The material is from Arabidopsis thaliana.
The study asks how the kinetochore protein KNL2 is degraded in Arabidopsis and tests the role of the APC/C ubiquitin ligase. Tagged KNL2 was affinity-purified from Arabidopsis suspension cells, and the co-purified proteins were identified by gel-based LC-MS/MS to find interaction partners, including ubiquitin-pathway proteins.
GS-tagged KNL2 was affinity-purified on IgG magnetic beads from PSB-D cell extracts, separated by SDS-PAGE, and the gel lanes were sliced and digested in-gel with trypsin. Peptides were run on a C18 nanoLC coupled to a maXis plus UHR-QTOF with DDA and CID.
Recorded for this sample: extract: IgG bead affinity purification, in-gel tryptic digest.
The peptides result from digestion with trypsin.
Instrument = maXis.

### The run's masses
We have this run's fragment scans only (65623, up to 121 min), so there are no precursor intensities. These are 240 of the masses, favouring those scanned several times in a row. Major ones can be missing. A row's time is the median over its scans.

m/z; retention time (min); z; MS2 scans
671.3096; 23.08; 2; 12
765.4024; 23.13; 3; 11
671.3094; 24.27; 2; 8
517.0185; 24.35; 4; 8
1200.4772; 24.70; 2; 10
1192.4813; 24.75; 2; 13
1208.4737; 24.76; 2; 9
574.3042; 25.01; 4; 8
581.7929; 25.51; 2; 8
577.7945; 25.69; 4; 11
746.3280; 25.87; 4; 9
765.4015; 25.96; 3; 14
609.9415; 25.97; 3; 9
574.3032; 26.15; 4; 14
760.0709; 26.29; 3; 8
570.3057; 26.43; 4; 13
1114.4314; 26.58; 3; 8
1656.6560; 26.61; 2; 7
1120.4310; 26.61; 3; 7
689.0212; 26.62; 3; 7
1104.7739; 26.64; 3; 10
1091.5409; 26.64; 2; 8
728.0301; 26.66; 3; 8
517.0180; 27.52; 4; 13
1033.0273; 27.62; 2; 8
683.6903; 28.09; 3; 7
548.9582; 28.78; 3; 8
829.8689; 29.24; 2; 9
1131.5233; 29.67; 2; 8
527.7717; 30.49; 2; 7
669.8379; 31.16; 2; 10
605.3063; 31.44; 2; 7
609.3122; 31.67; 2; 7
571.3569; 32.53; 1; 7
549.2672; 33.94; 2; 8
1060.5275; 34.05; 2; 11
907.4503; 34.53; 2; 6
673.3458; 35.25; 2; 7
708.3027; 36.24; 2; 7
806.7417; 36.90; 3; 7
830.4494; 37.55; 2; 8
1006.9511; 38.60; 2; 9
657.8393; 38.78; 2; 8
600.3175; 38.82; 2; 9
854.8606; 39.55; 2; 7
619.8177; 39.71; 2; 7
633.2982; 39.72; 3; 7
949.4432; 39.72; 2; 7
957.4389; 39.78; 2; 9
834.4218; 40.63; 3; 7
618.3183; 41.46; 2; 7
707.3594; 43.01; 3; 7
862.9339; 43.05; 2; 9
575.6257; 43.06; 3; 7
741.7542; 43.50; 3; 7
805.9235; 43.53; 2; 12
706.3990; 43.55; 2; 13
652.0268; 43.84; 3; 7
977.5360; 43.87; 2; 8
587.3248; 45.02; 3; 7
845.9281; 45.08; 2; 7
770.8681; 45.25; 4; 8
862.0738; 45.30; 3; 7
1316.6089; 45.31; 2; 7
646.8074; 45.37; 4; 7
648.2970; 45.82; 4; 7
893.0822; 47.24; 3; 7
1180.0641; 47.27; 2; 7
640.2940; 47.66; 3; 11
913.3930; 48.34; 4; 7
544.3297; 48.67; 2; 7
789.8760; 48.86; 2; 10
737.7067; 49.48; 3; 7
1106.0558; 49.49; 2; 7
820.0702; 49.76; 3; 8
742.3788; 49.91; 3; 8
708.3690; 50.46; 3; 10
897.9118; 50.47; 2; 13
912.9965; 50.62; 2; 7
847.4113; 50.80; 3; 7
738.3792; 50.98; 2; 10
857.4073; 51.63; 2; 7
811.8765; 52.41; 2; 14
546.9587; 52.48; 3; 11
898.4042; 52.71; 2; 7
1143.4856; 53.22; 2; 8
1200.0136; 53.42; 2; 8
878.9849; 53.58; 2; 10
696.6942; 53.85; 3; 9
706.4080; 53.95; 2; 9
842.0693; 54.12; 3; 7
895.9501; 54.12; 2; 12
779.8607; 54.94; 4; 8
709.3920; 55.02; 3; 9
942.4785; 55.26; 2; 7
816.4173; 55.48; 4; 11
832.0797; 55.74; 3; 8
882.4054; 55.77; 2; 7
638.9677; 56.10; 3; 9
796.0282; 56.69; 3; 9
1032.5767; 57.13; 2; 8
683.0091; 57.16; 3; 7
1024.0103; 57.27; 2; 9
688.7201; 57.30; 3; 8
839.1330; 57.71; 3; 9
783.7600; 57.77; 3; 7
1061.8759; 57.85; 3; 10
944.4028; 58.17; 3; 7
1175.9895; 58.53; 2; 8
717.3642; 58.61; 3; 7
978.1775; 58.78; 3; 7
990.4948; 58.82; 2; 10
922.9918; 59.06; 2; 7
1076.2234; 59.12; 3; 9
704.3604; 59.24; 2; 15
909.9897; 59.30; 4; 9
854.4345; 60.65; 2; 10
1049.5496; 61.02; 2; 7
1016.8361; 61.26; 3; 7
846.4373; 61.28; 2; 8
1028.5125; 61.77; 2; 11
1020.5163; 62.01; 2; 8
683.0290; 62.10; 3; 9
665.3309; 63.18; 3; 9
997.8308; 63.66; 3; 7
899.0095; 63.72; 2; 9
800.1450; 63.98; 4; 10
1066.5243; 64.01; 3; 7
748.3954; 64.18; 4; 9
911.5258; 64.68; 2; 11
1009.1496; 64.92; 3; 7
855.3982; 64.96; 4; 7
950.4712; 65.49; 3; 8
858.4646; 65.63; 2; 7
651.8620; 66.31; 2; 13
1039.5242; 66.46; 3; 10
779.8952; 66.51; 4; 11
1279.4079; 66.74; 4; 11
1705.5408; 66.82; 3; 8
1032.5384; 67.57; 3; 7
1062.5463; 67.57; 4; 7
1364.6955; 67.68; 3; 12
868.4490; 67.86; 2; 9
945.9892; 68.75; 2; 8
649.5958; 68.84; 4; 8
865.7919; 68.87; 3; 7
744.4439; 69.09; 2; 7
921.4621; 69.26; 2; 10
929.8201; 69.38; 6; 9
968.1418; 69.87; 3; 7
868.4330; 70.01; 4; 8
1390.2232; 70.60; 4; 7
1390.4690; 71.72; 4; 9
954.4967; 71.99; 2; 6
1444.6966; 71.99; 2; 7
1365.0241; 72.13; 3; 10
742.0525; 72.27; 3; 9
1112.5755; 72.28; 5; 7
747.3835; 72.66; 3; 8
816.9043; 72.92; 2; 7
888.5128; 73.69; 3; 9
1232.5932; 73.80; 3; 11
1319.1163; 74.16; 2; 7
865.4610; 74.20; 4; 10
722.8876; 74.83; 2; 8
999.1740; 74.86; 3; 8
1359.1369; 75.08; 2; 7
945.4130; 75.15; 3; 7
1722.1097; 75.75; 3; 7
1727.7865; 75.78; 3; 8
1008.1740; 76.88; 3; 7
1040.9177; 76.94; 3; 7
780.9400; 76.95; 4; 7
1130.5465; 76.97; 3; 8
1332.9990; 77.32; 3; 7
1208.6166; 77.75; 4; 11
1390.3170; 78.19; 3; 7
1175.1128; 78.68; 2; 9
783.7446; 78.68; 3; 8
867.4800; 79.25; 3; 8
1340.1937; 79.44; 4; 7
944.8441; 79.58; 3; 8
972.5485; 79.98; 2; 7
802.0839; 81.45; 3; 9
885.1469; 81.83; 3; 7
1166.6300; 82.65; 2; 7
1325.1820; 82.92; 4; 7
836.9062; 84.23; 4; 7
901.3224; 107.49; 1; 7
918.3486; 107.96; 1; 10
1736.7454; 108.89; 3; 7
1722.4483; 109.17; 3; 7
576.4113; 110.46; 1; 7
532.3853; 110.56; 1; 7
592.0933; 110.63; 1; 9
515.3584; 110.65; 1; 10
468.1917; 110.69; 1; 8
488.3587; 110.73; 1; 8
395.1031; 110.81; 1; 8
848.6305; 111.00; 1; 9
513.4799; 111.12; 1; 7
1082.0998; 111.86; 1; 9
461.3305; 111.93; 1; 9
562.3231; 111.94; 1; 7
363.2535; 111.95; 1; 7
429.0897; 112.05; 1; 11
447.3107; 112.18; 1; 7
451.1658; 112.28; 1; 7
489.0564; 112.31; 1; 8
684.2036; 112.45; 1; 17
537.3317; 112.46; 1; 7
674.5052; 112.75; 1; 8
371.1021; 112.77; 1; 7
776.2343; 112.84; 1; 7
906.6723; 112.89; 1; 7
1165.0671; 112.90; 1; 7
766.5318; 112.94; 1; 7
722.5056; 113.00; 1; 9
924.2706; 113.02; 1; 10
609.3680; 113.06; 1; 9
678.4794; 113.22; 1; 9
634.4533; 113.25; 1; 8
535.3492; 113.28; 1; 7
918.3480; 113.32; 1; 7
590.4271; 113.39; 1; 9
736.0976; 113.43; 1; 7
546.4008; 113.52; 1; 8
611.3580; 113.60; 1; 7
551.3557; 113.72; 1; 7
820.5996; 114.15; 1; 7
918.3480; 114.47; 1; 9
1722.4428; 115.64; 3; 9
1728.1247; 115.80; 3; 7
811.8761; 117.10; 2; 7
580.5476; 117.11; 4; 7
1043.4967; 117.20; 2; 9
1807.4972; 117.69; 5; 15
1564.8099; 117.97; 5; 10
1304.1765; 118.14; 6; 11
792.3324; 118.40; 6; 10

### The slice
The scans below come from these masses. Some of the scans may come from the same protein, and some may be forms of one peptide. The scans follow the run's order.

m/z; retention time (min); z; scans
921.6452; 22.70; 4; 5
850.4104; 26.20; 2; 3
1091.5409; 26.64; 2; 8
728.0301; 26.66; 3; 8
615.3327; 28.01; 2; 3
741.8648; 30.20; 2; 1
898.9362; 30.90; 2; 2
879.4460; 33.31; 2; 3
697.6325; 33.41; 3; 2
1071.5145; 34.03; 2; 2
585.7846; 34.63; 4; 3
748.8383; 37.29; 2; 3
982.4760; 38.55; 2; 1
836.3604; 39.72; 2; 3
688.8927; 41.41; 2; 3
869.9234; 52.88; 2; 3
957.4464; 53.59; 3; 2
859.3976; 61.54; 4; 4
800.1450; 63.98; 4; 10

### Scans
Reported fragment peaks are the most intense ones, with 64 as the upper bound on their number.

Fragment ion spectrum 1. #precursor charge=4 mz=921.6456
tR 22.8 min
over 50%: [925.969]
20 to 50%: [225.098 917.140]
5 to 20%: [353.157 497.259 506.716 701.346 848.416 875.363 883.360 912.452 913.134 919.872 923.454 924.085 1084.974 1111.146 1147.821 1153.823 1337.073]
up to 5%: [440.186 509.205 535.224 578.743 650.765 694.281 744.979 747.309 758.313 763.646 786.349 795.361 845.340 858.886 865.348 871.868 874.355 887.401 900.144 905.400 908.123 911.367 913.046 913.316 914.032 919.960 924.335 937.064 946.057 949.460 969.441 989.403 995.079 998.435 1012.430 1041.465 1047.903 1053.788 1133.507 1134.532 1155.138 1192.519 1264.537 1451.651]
Candidate sequences:
#1 SHQSSYGQHGSGSSQSSGYGQHGSSSGQTFGFGQHR (confidence 99%)
Peaks accounted for: 225.098 is b2+, 353.157 is b3+, 440.186 is b4+, 497.259 is y4+, 506.716 is b9++, 509.205 is b5-H2O+, 535.224 is b10++, 578.743 is b11++, 650.765 is b13++, 694.281 is b14++, 701.346 is y6+, 747.309 is b7+, 758.313 is b15++, 763.646 is b23+++, 786.349 is y15-H2O++, 795.361 is y15++, 845.340 is b17++, 848.416 is y7+, 865.348 is b18-NH3++, 875.363 is b8+, 917.140 is p-H2O++++, 937.064 is y28+++, 946.057 is b29+++, 949.460 is y8+, 969.441 is y18++, 995.079 is b30+++, 1012.430 is b9+, 1041.465 is y20++, 1084.974 is y21++, 1111.146 is y33+++, 1134.532 is y10+, 1153.823 is y34+++, 1192.519 is y23++, 1264.537 is y25++

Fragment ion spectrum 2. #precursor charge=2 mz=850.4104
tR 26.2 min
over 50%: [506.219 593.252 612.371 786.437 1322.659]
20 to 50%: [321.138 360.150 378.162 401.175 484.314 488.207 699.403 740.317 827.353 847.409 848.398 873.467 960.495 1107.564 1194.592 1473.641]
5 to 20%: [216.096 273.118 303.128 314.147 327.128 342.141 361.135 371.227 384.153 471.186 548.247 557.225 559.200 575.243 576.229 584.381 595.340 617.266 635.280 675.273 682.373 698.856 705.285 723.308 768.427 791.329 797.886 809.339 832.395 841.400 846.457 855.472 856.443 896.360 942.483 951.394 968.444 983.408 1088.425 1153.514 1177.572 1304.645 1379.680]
Candidate sequences:
#1 ILKEQSSSSFSQGQSS (confidence 99%)
Peaks accounted for: 216.096 is internal QS, 273.118 is internal SQG, 303.128 is y3-H2O+, 314.147 is internal QGQ, 321.138 is y3+, 360.150 is y4-H2O+, 361.135 is y4-NH3+, 371.227 is internal LKE, 378.162 is y4+, 401.175 is internal SQGQ, 484.314 is b4+, 488.207 is y5-H2O+, 506.219 is y5+, 575.243 is y6-H2O+, 576.229 is y6-NH3+, 593.252 is y6+, 595.340 is b5-NH3+, 612.371 is b5+, 682.373 is b6-NH3+, 699.403 is b6+, 740.317 is y7+, 768.427 is b7-H2O+, 786.437 is b7+, 797.886 is b15++, 809.339 is y8-H2O+, 827.353 is y8+, 841.400 is p-H2O++, 856.443 is b8-NH3+, 873.467 is b8+, 942.483 is b9-H2O+, 960.495 is b9+, 983.408 is y10-H2O+, 1107.564 is b10+, 1177.572 is b11-NH3+, 1194.592 is b11+, 1304.645 is b12-H2O+, 1322.659 is b12+, 1379.680 is b13+, 1473.641 is y14+

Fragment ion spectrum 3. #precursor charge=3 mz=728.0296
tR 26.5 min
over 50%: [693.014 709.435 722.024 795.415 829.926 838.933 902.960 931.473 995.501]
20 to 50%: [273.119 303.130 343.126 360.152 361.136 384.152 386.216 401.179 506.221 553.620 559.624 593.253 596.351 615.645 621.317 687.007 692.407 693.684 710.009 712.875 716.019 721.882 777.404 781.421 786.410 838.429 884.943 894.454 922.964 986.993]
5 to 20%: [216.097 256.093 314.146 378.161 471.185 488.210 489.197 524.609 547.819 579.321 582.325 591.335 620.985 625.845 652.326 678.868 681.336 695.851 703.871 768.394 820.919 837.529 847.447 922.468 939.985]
Relative to scan 2, this peptide measures about 482.26 Da heavier. The peaks in common include that scan's y4+, y5+ and y6+.
Candidate sequences:
#1 QTRPILKEQSSSSFSQGQSS (confidence 99%)
Peaks accounted for: 216.097 is internal QS, 273.119 is internal SQG, 303.130 is y3-H2O+, 314.146 is internal QGQ, 360.152 is y4-H2O+, 361.136 is y4-NH3+, 378.161 is y4+, 386.216 is b3+, 401.179 is internal SQGQ, 488.210 is y5-H2O+, 489.197 is y5-NH3+, 506.221 is y5+, 547.819 is b9++, 579.321 is b5-NH3+, 582.325 is b10-H2O++, 591.335 is b10++, 593.253 is y6+, 596.351 is b5+, 625.845 is b11-H2O++, 692.407 is b6-NH3+, 709.435 is b6+, 712.875 is b13-H2O++, 721.882 is b13++, 722.024 is p-H2O+++, 786.410 is b14-H2O++, 795.415 is b14++, 829.926 is b15-H2O++, 837.529 is b7+, 838.933 is b15++, 894.454 is b16-NH3++, 902.960 is b16++, 922.468 is b17-H2O++, 922.964 is b17-NH3++, 931.473 is b17++, 986.993 is b18-NH3++, 995.501 is b18++

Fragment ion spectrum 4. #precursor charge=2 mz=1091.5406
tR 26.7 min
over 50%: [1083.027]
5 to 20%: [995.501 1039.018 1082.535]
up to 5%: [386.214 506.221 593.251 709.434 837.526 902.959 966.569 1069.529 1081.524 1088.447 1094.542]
Same neutral mass as scan 3, at another charge and at about the same time. The peaks in common include that scan's b3+, b6+, b7+, b16++, b18++, y5+ and y6+.
Candidate sequences:
#1 QTRPILKEQSSSSFSQGQSS (confidence 99%)
Peaks accounted for: 386.214 is b3+, 506.221 is y5+, 593.251 is y6+, 709.434 is b6+, 837.526 is b7+, 902.959 is b16++, 966.569 is b8+, 995.501 is b18++, 1039.018 is b19++, 1082.535 is p-H2O++, 1083.027 is p-NH3++, 1088.447 is y11+

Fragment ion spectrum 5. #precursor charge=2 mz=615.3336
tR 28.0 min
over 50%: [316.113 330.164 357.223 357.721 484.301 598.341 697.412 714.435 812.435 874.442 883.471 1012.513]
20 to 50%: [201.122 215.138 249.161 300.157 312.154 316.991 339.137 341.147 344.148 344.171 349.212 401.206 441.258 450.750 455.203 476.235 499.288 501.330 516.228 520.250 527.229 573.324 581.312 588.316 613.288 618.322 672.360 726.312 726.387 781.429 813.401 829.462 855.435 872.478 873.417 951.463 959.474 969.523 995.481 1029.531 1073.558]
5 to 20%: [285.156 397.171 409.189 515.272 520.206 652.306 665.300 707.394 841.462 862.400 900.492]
Candidate sequences:
#1 TVEADVNGLRR (confidence 99%)
Peaks accounted for: 201.122 is b2+, 285.156 is internal NGL, 312.154 is b3-H2O+, 316.113 is internal EAD, 330.164 is b3+, 349.212 is y6-NH3++, 357.721 is y6++, 401.206 is b4+, 441.258 is internal NGLR, 450.750 is y8++, 484.301 is y4-NH3+, 501.330 is y4+, 515.272 is y9++, 516.228 is b5+, 598.341 is y5-NH3+, 697.412 is y6-NH3+, 714.435 is y6+, 812.435 is y7-NH3+, 829.462 is y7+, 883.471 is y8-NH3+, 900.492 is y8+, 1012.513 is y9-NH3+, 1029.531 is y9+

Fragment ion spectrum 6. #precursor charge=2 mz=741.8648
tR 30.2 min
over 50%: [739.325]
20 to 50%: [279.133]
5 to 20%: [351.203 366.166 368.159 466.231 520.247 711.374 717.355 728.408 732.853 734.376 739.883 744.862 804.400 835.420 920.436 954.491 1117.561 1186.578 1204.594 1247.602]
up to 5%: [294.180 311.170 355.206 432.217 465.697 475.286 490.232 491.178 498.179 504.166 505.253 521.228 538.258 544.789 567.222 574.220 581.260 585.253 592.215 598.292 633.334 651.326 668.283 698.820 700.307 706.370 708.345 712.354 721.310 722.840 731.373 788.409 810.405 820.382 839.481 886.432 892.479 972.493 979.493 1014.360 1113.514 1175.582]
Candidate sequences:
#1 QRPSEIKDYSPY (confidence 99%)
Peaks accounted for: 279.133 is y2+, 366.166 is y3+, 581.260 is b5-NH3+, 598.292 is b5+, 651.326 is b11++, 711.374 is b6+, 732.853 is p-H2O++, 839.481 is b7+, 954.491 is b8+, 1117.561 is b9+, 1186.578 is b10-H2O+, 1204.594 is b10+

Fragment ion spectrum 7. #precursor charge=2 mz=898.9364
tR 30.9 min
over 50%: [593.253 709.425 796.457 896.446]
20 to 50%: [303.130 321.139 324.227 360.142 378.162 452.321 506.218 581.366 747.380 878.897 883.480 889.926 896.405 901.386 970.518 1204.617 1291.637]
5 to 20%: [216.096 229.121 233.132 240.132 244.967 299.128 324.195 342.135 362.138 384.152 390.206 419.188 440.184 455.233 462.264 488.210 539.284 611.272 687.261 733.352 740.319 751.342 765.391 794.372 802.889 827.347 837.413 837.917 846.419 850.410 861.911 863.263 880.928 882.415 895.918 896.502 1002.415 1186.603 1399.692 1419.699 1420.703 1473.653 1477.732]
Relative to scan 2, this peptide measures about 97.05 Da heavier. The peaks in common include that scan's y3+, y4+, y5+, y6+, y7+, y8+ and y14+. Shifted by that mass: that scan's b4+ to 581.366 (b5+ here), b5+ to 709.425 (b6+ here), b6+ to 796.457 (b7+ here), b7+ to 883.480 (b8+ here), b8+ to 970.518 (b9+ here).
Candidate sequences:
#1 PILKEQSSSSFSQGQSS (confidence 99%)
Peaks accounted for: 216.096 is internal QS, 303.130 is y3-H2O+, 321.139 is y3+, 324.227 is b3+, 378.162 is y4+, 452.321 is b4+, 488.210 is y5-H2O+, 506.218 is y5+, 581.366 is b5+, 593.253 is y6+, 709.425 is b6+, 740.319 is y7+, 794.372 is b15-NH3++, 796.457 is b7+, 802.889 is b15++, 827.347 is y8+, 837.413 is b16-H2O++, 837.917 is b16-NH3++, 846.419 is b16++, 850.410 is y16++, 883.480 is b8+, 889.926 is p-H2O++, 970.518 is b9+, 1186.603 is b11-H2O+, 1204.617 is b11+, 1291.637 is b12+, 1419.699 is b13+, 1420.703 is b13+ 13C, 1473.653 is y14+

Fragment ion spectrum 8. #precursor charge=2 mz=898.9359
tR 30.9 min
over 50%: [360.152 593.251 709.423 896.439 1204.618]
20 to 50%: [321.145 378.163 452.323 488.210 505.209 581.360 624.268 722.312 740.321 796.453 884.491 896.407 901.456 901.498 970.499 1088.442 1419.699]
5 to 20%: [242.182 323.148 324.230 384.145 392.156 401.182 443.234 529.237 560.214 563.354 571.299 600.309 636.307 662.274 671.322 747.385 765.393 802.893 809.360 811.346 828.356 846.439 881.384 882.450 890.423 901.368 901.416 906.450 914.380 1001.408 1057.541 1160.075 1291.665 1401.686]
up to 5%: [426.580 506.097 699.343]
The same precursor as scan 7 and at about the same time. The peaks in common include scan 7's b11+, b12+, b13+, b15++, y3+, y4+, y6+ and y7+.
Candidate sequences:
#1 PILKEQSSSSFSQGQSS (confidence 99%)
Peaks accounted for: 321.145 is y3+, 324.230 is b3+, 360.152 is y4-H2O+, 378.163 is y4+, 452.323 is b4+, 488.210 is y5-H2O+, 563.354 is b5-H2O+, 581.360 is b5+, 593.251 is y6+, 709.423 is b6+, 722.312 is y7-H2O+, 740.321 is y7+, 796.453 is b7+, 802.893 is b15++, 890.423 is p-NH3++, 914.380 is y9+, 1001.408 is y10+, 1057.541 is b10+, 1088.442 is y11+, 1204.618 is b11+, 1291.665 is b12+, 1401.686 is b13-H2O+, 1419.699 is b13+

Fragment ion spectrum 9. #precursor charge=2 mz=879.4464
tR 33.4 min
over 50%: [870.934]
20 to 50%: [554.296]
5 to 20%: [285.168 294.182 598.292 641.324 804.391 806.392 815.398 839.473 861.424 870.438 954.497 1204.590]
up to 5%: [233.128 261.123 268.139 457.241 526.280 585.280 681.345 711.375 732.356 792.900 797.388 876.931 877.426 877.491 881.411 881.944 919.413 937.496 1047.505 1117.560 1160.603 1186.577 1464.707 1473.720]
Against scan 6, the neutral mass is about 275.16 Da heavier. Shared peaks include that scan's b5+, b6+, b7+, b8+, b9+ and b10+. Shifted by that mass: that scan's y2+ to 554.296 (y4+ here), y3+ to 641.324 (y5+ here).
Candidate sequences:
#1 QRPSEIKDYSPYFK (confidence 98%)
Peaks accounted for: 233.128 is internal PY-CO, 261.123 is internal PY, 268.139 is b2-NH3+, 285.168 is b2+, 294.182 is y2+, 457.241 is y3+, 554.296 is y4+, 598.292 is b5+, 641.324 is y5+, 711.375 is b6+, 797.388 is b13-H2O++, 804.391 is y6+, 806.392 is b13++, 839.473 is b7+, 870.438 is p-H2O++, 870.934 is p-NH3++, 919.413 is y7+, 954.497 is b8+, 1047.505 is y8+, 1117.560 is b9+, 1160.603 is y9+, 1186.577 is b10-H2O+, 1204.590 is b10+, 1464.707 is b12+, 1473.720 is y12+

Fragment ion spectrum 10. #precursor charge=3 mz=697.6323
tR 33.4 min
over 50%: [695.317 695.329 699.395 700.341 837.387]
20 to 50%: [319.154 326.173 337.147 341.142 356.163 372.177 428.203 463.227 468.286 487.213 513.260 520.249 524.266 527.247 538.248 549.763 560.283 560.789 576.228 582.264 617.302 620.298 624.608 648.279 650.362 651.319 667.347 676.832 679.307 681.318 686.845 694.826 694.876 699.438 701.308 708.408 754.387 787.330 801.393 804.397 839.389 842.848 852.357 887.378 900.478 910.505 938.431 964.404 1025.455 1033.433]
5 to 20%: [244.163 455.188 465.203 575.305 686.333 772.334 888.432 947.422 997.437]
Candidate sequences:
#1 YGPAEYDYGHTGYGPSGGSR (confidence 99%)
Peaks accounted for: 463.227 is y5+, 538.248 is y11++, 560.283 is y6+, 617.302 is y7+, 648.279 is y13++, 787.330 is y15++, 837.387 is y9+, 842.848 is y16-H2O++, 887.378 is y17++, 938.431 is y10+, 964.404 is y19++

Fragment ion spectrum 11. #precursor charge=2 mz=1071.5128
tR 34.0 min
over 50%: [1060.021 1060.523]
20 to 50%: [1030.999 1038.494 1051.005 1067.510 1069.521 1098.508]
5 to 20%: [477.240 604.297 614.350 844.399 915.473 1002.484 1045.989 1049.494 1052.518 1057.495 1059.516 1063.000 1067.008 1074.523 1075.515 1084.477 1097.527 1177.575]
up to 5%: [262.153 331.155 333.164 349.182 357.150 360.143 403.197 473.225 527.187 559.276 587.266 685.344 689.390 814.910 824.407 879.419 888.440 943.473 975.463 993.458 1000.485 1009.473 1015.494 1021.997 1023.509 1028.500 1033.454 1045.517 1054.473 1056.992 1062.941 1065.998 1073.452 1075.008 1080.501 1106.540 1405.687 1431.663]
Candidate sequences:
#1 TEELNKEVASNSELVQSSR with a sodium ion in place of a proton (+21.982 Da) (unlocalised) (confidence 40%)
Peaks accounted for: 262.153 is y2+, 349.182 is y3+, 360.143 is b3+, 473.225 is b4+, 477.240 is y4+, 559.276 is y5-NH3+, 587.266 is b5+, 689.390 is y6+, 888.440 is y8-NH3+, 975.463 is b18-H2O++, 1002.484 is y9-NH3+, 1063.000 is p-NH3++, 1106.540 is y10+, 1177.575 is y11+

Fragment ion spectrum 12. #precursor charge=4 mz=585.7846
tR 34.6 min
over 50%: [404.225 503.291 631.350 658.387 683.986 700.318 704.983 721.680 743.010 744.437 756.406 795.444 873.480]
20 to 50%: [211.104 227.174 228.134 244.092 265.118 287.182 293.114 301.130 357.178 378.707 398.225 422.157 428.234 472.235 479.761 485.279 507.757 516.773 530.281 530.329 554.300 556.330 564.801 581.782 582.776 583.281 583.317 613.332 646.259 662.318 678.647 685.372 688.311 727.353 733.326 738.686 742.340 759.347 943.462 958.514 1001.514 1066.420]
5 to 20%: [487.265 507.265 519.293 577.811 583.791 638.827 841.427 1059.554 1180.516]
Candidate sequences:
#1 ILNEM[Oxidation]RDQYEQMAEKNRR (confidence 55%)
#2 ILNEMRDQYEQM[Oxidation]AEKNRR (confidence 5%)
Same sequence; the site is what is uncertain.
Fragments explained for the leading candidate: 227.174 is b2+, 287.182 is y4++, 378.707 is y6-NH3++, 428.234 is y3-NH3+, 507.757 is y8-H2O++, 516.773 is y8++, 556.330 is y4-NH3+, 685.372 is y5-NH3+, 743.010 is y17+++, 756.406 is y6-NH3+

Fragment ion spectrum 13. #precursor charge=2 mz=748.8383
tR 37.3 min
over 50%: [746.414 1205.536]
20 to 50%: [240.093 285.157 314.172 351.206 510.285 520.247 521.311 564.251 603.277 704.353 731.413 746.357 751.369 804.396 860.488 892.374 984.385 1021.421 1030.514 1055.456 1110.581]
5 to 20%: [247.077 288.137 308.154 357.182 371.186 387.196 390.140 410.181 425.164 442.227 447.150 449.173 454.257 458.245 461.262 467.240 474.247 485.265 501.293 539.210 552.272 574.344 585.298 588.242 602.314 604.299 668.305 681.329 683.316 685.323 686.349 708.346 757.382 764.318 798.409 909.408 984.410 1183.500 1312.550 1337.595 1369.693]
Candidate sequences: no peptide assigned

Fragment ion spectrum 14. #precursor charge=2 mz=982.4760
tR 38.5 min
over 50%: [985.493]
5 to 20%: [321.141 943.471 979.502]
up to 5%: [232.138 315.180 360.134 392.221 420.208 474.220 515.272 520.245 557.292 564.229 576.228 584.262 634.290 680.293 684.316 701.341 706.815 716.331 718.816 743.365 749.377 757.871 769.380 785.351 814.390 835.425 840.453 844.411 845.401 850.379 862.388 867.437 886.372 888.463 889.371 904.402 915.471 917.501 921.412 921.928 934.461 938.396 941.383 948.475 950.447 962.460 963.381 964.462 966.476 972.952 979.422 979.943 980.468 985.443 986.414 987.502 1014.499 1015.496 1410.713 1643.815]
Candidate sequences:
#1 TEELNKEVASNSELVQSS (confidence 90%)
Peaks accounted for: 321.141 is y3+, 360.134 is b3+, 420.208 is y4+, 716.331 is b13++, 749.377 is y7+, 844.411 is b7+, 845.401 is y8-H2O+, 867.437 is y16++, 943.471 is b8+, 950.447 is y9+, 1014.499 is b9+, 1643.815 is b15+

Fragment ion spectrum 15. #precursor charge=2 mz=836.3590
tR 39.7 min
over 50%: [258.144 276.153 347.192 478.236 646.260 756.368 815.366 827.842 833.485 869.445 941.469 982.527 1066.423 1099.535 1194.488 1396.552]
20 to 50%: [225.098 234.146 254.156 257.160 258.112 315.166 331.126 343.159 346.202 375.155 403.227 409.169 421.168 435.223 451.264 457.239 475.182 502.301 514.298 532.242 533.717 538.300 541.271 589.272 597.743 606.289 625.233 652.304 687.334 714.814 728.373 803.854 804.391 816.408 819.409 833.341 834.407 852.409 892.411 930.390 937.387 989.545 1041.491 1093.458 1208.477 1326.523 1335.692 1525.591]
Candidate sequences:
#1 NEMRDQYEQMAEK (confidence 99%)
Peaks accounted for: 258.144 is y2-H2O+, 276.153 is y2+, 347.192 is y3+, 421.168 is internal QYE, 478.236 is y4+, 533.717 is b8++, 589.272 is y5-NH3+, 597.743 is b9++, 606.289 is y5+, 646.260 is b5+, 714.814 is y11++, 827.842 is p-NH3++, 937.387 is b7+, 1066.423 is b8+, 1194.488 is b9+, 1396.552 is b11+, 1525.591 is b12+

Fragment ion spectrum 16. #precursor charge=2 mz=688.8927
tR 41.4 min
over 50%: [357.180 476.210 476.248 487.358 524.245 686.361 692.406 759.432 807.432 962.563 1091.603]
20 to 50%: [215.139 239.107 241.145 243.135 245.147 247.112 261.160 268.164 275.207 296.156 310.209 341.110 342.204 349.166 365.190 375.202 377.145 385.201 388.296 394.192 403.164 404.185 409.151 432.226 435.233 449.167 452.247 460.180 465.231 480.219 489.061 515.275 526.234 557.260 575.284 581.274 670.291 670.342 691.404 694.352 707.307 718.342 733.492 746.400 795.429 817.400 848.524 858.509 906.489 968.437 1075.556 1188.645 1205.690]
Candidate sequences:
#1 ATLENDFVVLKK (confidence 99%)
Peaks accounted for: 268.164 is b3-H2O+, 275.207 is y2+, 388.296 is y3+, 487.358 is y4+, 733.492 is y6+, 848.524 is y7+, 962.563 is y8+, 1091.603 is y9+

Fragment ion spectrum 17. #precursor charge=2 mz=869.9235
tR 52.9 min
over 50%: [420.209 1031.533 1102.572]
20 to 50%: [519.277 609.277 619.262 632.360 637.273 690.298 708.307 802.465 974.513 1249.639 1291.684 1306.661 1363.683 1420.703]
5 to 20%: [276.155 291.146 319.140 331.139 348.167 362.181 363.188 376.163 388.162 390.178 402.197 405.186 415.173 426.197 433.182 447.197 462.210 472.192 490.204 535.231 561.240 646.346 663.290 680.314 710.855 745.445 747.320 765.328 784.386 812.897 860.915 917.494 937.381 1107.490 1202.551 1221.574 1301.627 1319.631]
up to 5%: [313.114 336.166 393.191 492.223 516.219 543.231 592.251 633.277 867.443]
Candidate sequences: no confident match

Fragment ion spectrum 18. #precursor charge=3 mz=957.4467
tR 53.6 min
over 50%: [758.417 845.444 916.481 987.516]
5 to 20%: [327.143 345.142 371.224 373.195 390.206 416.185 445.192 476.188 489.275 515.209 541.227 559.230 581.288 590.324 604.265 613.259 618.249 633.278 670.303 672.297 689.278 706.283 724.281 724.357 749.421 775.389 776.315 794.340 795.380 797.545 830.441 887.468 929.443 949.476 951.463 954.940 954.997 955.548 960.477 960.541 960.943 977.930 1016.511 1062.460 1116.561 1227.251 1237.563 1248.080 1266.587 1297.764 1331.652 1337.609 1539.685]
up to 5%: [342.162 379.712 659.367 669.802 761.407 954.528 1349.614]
Candidate sequences:
#1 DLDTWYKEQSAAMSQEAASPATVQSR (confidence 99%)
Peaks accounted for: 345.142 is internal EQS, 379.712 is y7++, 390.206 is y3+, 445.192 is b4+, 489.275 is y4+, 590.324 is y5+, 613.259 is b5-H2O+, 758.417 is y7+, 776.315 is b6-H2O+, 794.340 is b6+, 845.444 is y8+, 916.481 is y9+, 977.930 is b17++, 987.516 is y10+, 1116.561 is y11+, 1266.587 is b10+, 1331.652 is y13+, 1337.609 is b11+, 1539.685 is b13+

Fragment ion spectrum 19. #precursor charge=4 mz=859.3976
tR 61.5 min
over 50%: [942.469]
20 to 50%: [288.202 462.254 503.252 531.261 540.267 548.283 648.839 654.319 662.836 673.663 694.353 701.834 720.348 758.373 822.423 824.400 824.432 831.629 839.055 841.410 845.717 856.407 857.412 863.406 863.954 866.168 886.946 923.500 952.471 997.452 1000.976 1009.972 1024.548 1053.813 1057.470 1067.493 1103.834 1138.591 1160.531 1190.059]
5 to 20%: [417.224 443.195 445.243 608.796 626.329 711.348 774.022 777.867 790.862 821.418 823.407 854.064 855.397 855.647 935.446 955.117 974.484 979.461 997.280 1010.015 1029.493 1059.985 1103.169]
Candidate sequences:
#1 YPIEH[Oxidation]GVVSNWDDMEKIWHHTFYNELR with an M+3 precursor (confidence 40%)
#2 YPIEHGVVSNW[Oxidation]DDMEKIWHHTFYNELR with an M+3 precursor (confidence 25%)
#3 YP[Oxidation]IEHGVVSNWDDMEKIWHHTFYNELR with an M+3 precursor (confidence 15%)
#4 YPIEHGVVSN[Deamidated]WDDM[Oxidation]EKIWHHTFYNELR with an M+2 precursor (confidence 10%)
Fragments explained for the leading candidate: 288.202 is y2+, 503.252 is b4+, 531.261 is y8-H2O++, 540.267 is y8++, 608.796 is y9++, 673.663 is y15+++, 694.353 is y5+, 701.834 is y10++, 758.373 is y11++, 774.022 is y17+++, 822.423 is y12++, 823.407 is y6-H2O+, 824.400 is y6-NH3+, 841.410 is y6+, 886.946 is y13++, 942.469 is y7+, 952.471 is y14++, 1000.976 is y15-H2O++, 1009.972 is y15++, 1067.493 is y16++, 1160.531 is y17++

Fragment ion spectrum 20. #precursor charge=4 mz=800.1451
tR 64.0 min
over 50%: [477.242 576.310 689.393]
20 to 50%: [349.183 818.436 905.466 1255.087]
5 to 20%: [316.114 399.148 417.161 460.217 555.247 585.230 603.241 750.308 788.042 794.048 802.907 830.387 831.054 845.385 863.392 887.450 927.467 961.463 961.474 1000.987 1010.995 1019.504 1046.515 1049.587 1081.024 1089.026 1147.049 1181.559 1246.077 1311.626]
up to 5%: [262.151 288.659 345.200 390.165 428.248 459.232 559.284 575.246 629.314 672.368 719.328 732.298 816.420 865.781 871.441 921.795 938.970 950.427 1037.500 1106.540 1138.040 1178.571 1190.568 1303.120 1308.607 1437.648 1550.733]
Candidate sequences:
#1 DAETWFLSKTEELNKEVASNSELVQSSR (confidence 99%)
Peaks accounted for: 262.151 is y2+, 288.659 is y5++, 316.114 is b3+, 345.200 is y6++, 349.183 is y3+, 399.148 is b4-H2O+, 417.161 is b4+, 428.248 is internal KEVA, 459.232 is y4-H2O+, 460.217 is y4-NH3+, 477.242 is y4+, 559.284 is y5-NH3+, 575.246 is a5+, 576.310 is y5+, 585.230 is b5-H2O+, 603.241 is b5+, 672.368 is y6-NH3+, 689.393 is y6+, 719.328 is b12++, 732.298 is b6-H2O+, 750.308 is b6+, 794.048 is b21+++, 818.436 is y7+, 845.385 is b7-H2O+, 863.392 is b7+, 865.781 is y23+++, 887.450 is y8-H2O+, 905.466 is y8+, 950.427 is b8+, 961.463 is b16++, 1010.995 is b17++, 1019.504 is y9+, 1037.500 is b18-H2O++, 1046.515 is b18++, 1081.024 is b19-H2O++, 1106.540 is y10+, 1138.040 is b20-H2O++, 1147.049 is b20++, 1181.559 is b21-H2O++, 1190.568 is b21++, 1246.077 is b22-H2O++, 1255.087 is b22++, 1303.120 is b23-NH3++, 1308.607 is b11+, 1311.626 is b23++, 1437.648 is b12+, 1550.733 is b13+

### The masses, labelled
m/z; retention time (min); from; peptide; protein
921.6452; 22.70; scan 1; SHQSSYGQHGSGSSQSSGYGQHGSSSGQTFGFGQHR; FLG2 of Homo sapiens, a contaminant
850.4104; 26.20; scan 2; ILKEQSSSSFSQGQSS; KRT16 of Homo sapiens (or a close relative), a contaminant
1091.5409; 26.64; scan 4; QTRPILKEQSSSSFSQGQSS; KRT16 of Homo sapiens (or a close relative), a contaminant
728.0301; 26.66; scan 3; QTRPILKEQSSSSFSQGQSS; KRT16 of Homo sapiens (or a close relative), a contaminant
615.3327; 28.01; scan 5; TVEADVNGLRR; KRT16 of Homo sapiens (or a close relative), a contaminant
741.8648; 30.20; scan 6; QRPSEIKDYSPY; KRT16 of Homo sapiens (or a close relative), a contaminant
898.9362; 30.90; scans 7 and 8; PILKEQSSSSFSQGQSS; KRT16 of Homo sapiens (or a close relative), a contaminant
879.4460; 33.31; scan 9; QRPSEIKDYSPYFK; KRT16 of Homo sapiens (or a close relative), a contaminant
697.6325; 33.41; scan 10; YGPAEYDYGHTGYGPSGGSR; FLG2 of Homo sapiens, a contaminant
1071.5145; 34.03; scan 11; TEELNKEVASNSELVQSSR + a sodium ion in place of a proton (+21.982 Da) (site open) (only a guess); KRT16 of Homo sapiens (or a close relative), a contaminant, if the peptide is right
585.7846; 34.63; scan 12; ILNEM[Oxidation]RDQYEQMAEKNRR (uncertain); KRT16 of Homo sapiens (or a close relative), a contaminant, if the peptide is right
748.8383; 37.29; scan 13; no label; -
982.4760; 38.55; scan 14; TEELNKEVASNSELVQSS; KRT16 of Homo sapiens (or a close relative), a contaminant
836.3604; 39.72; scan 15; NEMRDQYEQMAEK; KRT16 of Homo sapiens (or a close relative), a contaminant
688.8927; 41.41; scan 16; ATLENDFVVLKK; -
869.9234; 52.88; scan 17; no label; -
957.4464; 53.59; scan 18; DLDTWYKEQSAAMSQEAASPATVQSR; -
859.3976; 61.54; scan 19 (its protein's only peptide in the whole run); YPIEH[Oxidation]GVVSNWDDMEKIWHHTFYNELR with an M+3 precursor (modification uncertain); ACT8 (or a close relative) (rests on one peptide)
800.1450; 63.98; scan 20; DAETWFLSKTEELNKEVASNSELVQSSR; KRT16 of Homo sapiens (or a close relative), a contaminant

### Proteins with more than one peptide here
- Scans 1 and 10: 2 peptides of Filaggrin-2 (FLG2, Q5D862, Homo sapiens), a common contaminant. These scans cover residues 917-952 and 2349-2368 of its 2391 residues.
- Scans 2, 3, 4, 5, 6, 7, 8, 9, 14, 15 and 20: 9 peptides of Keratin, type I cytoskeletal 16 (KRT16, P08779, Homo sapiens), a common contaminant. These scans cover residues 156-169, 215-225, 287-299, 303-330 and 454-473 of its 473 residues. Scans 11 and 12 may belong here too.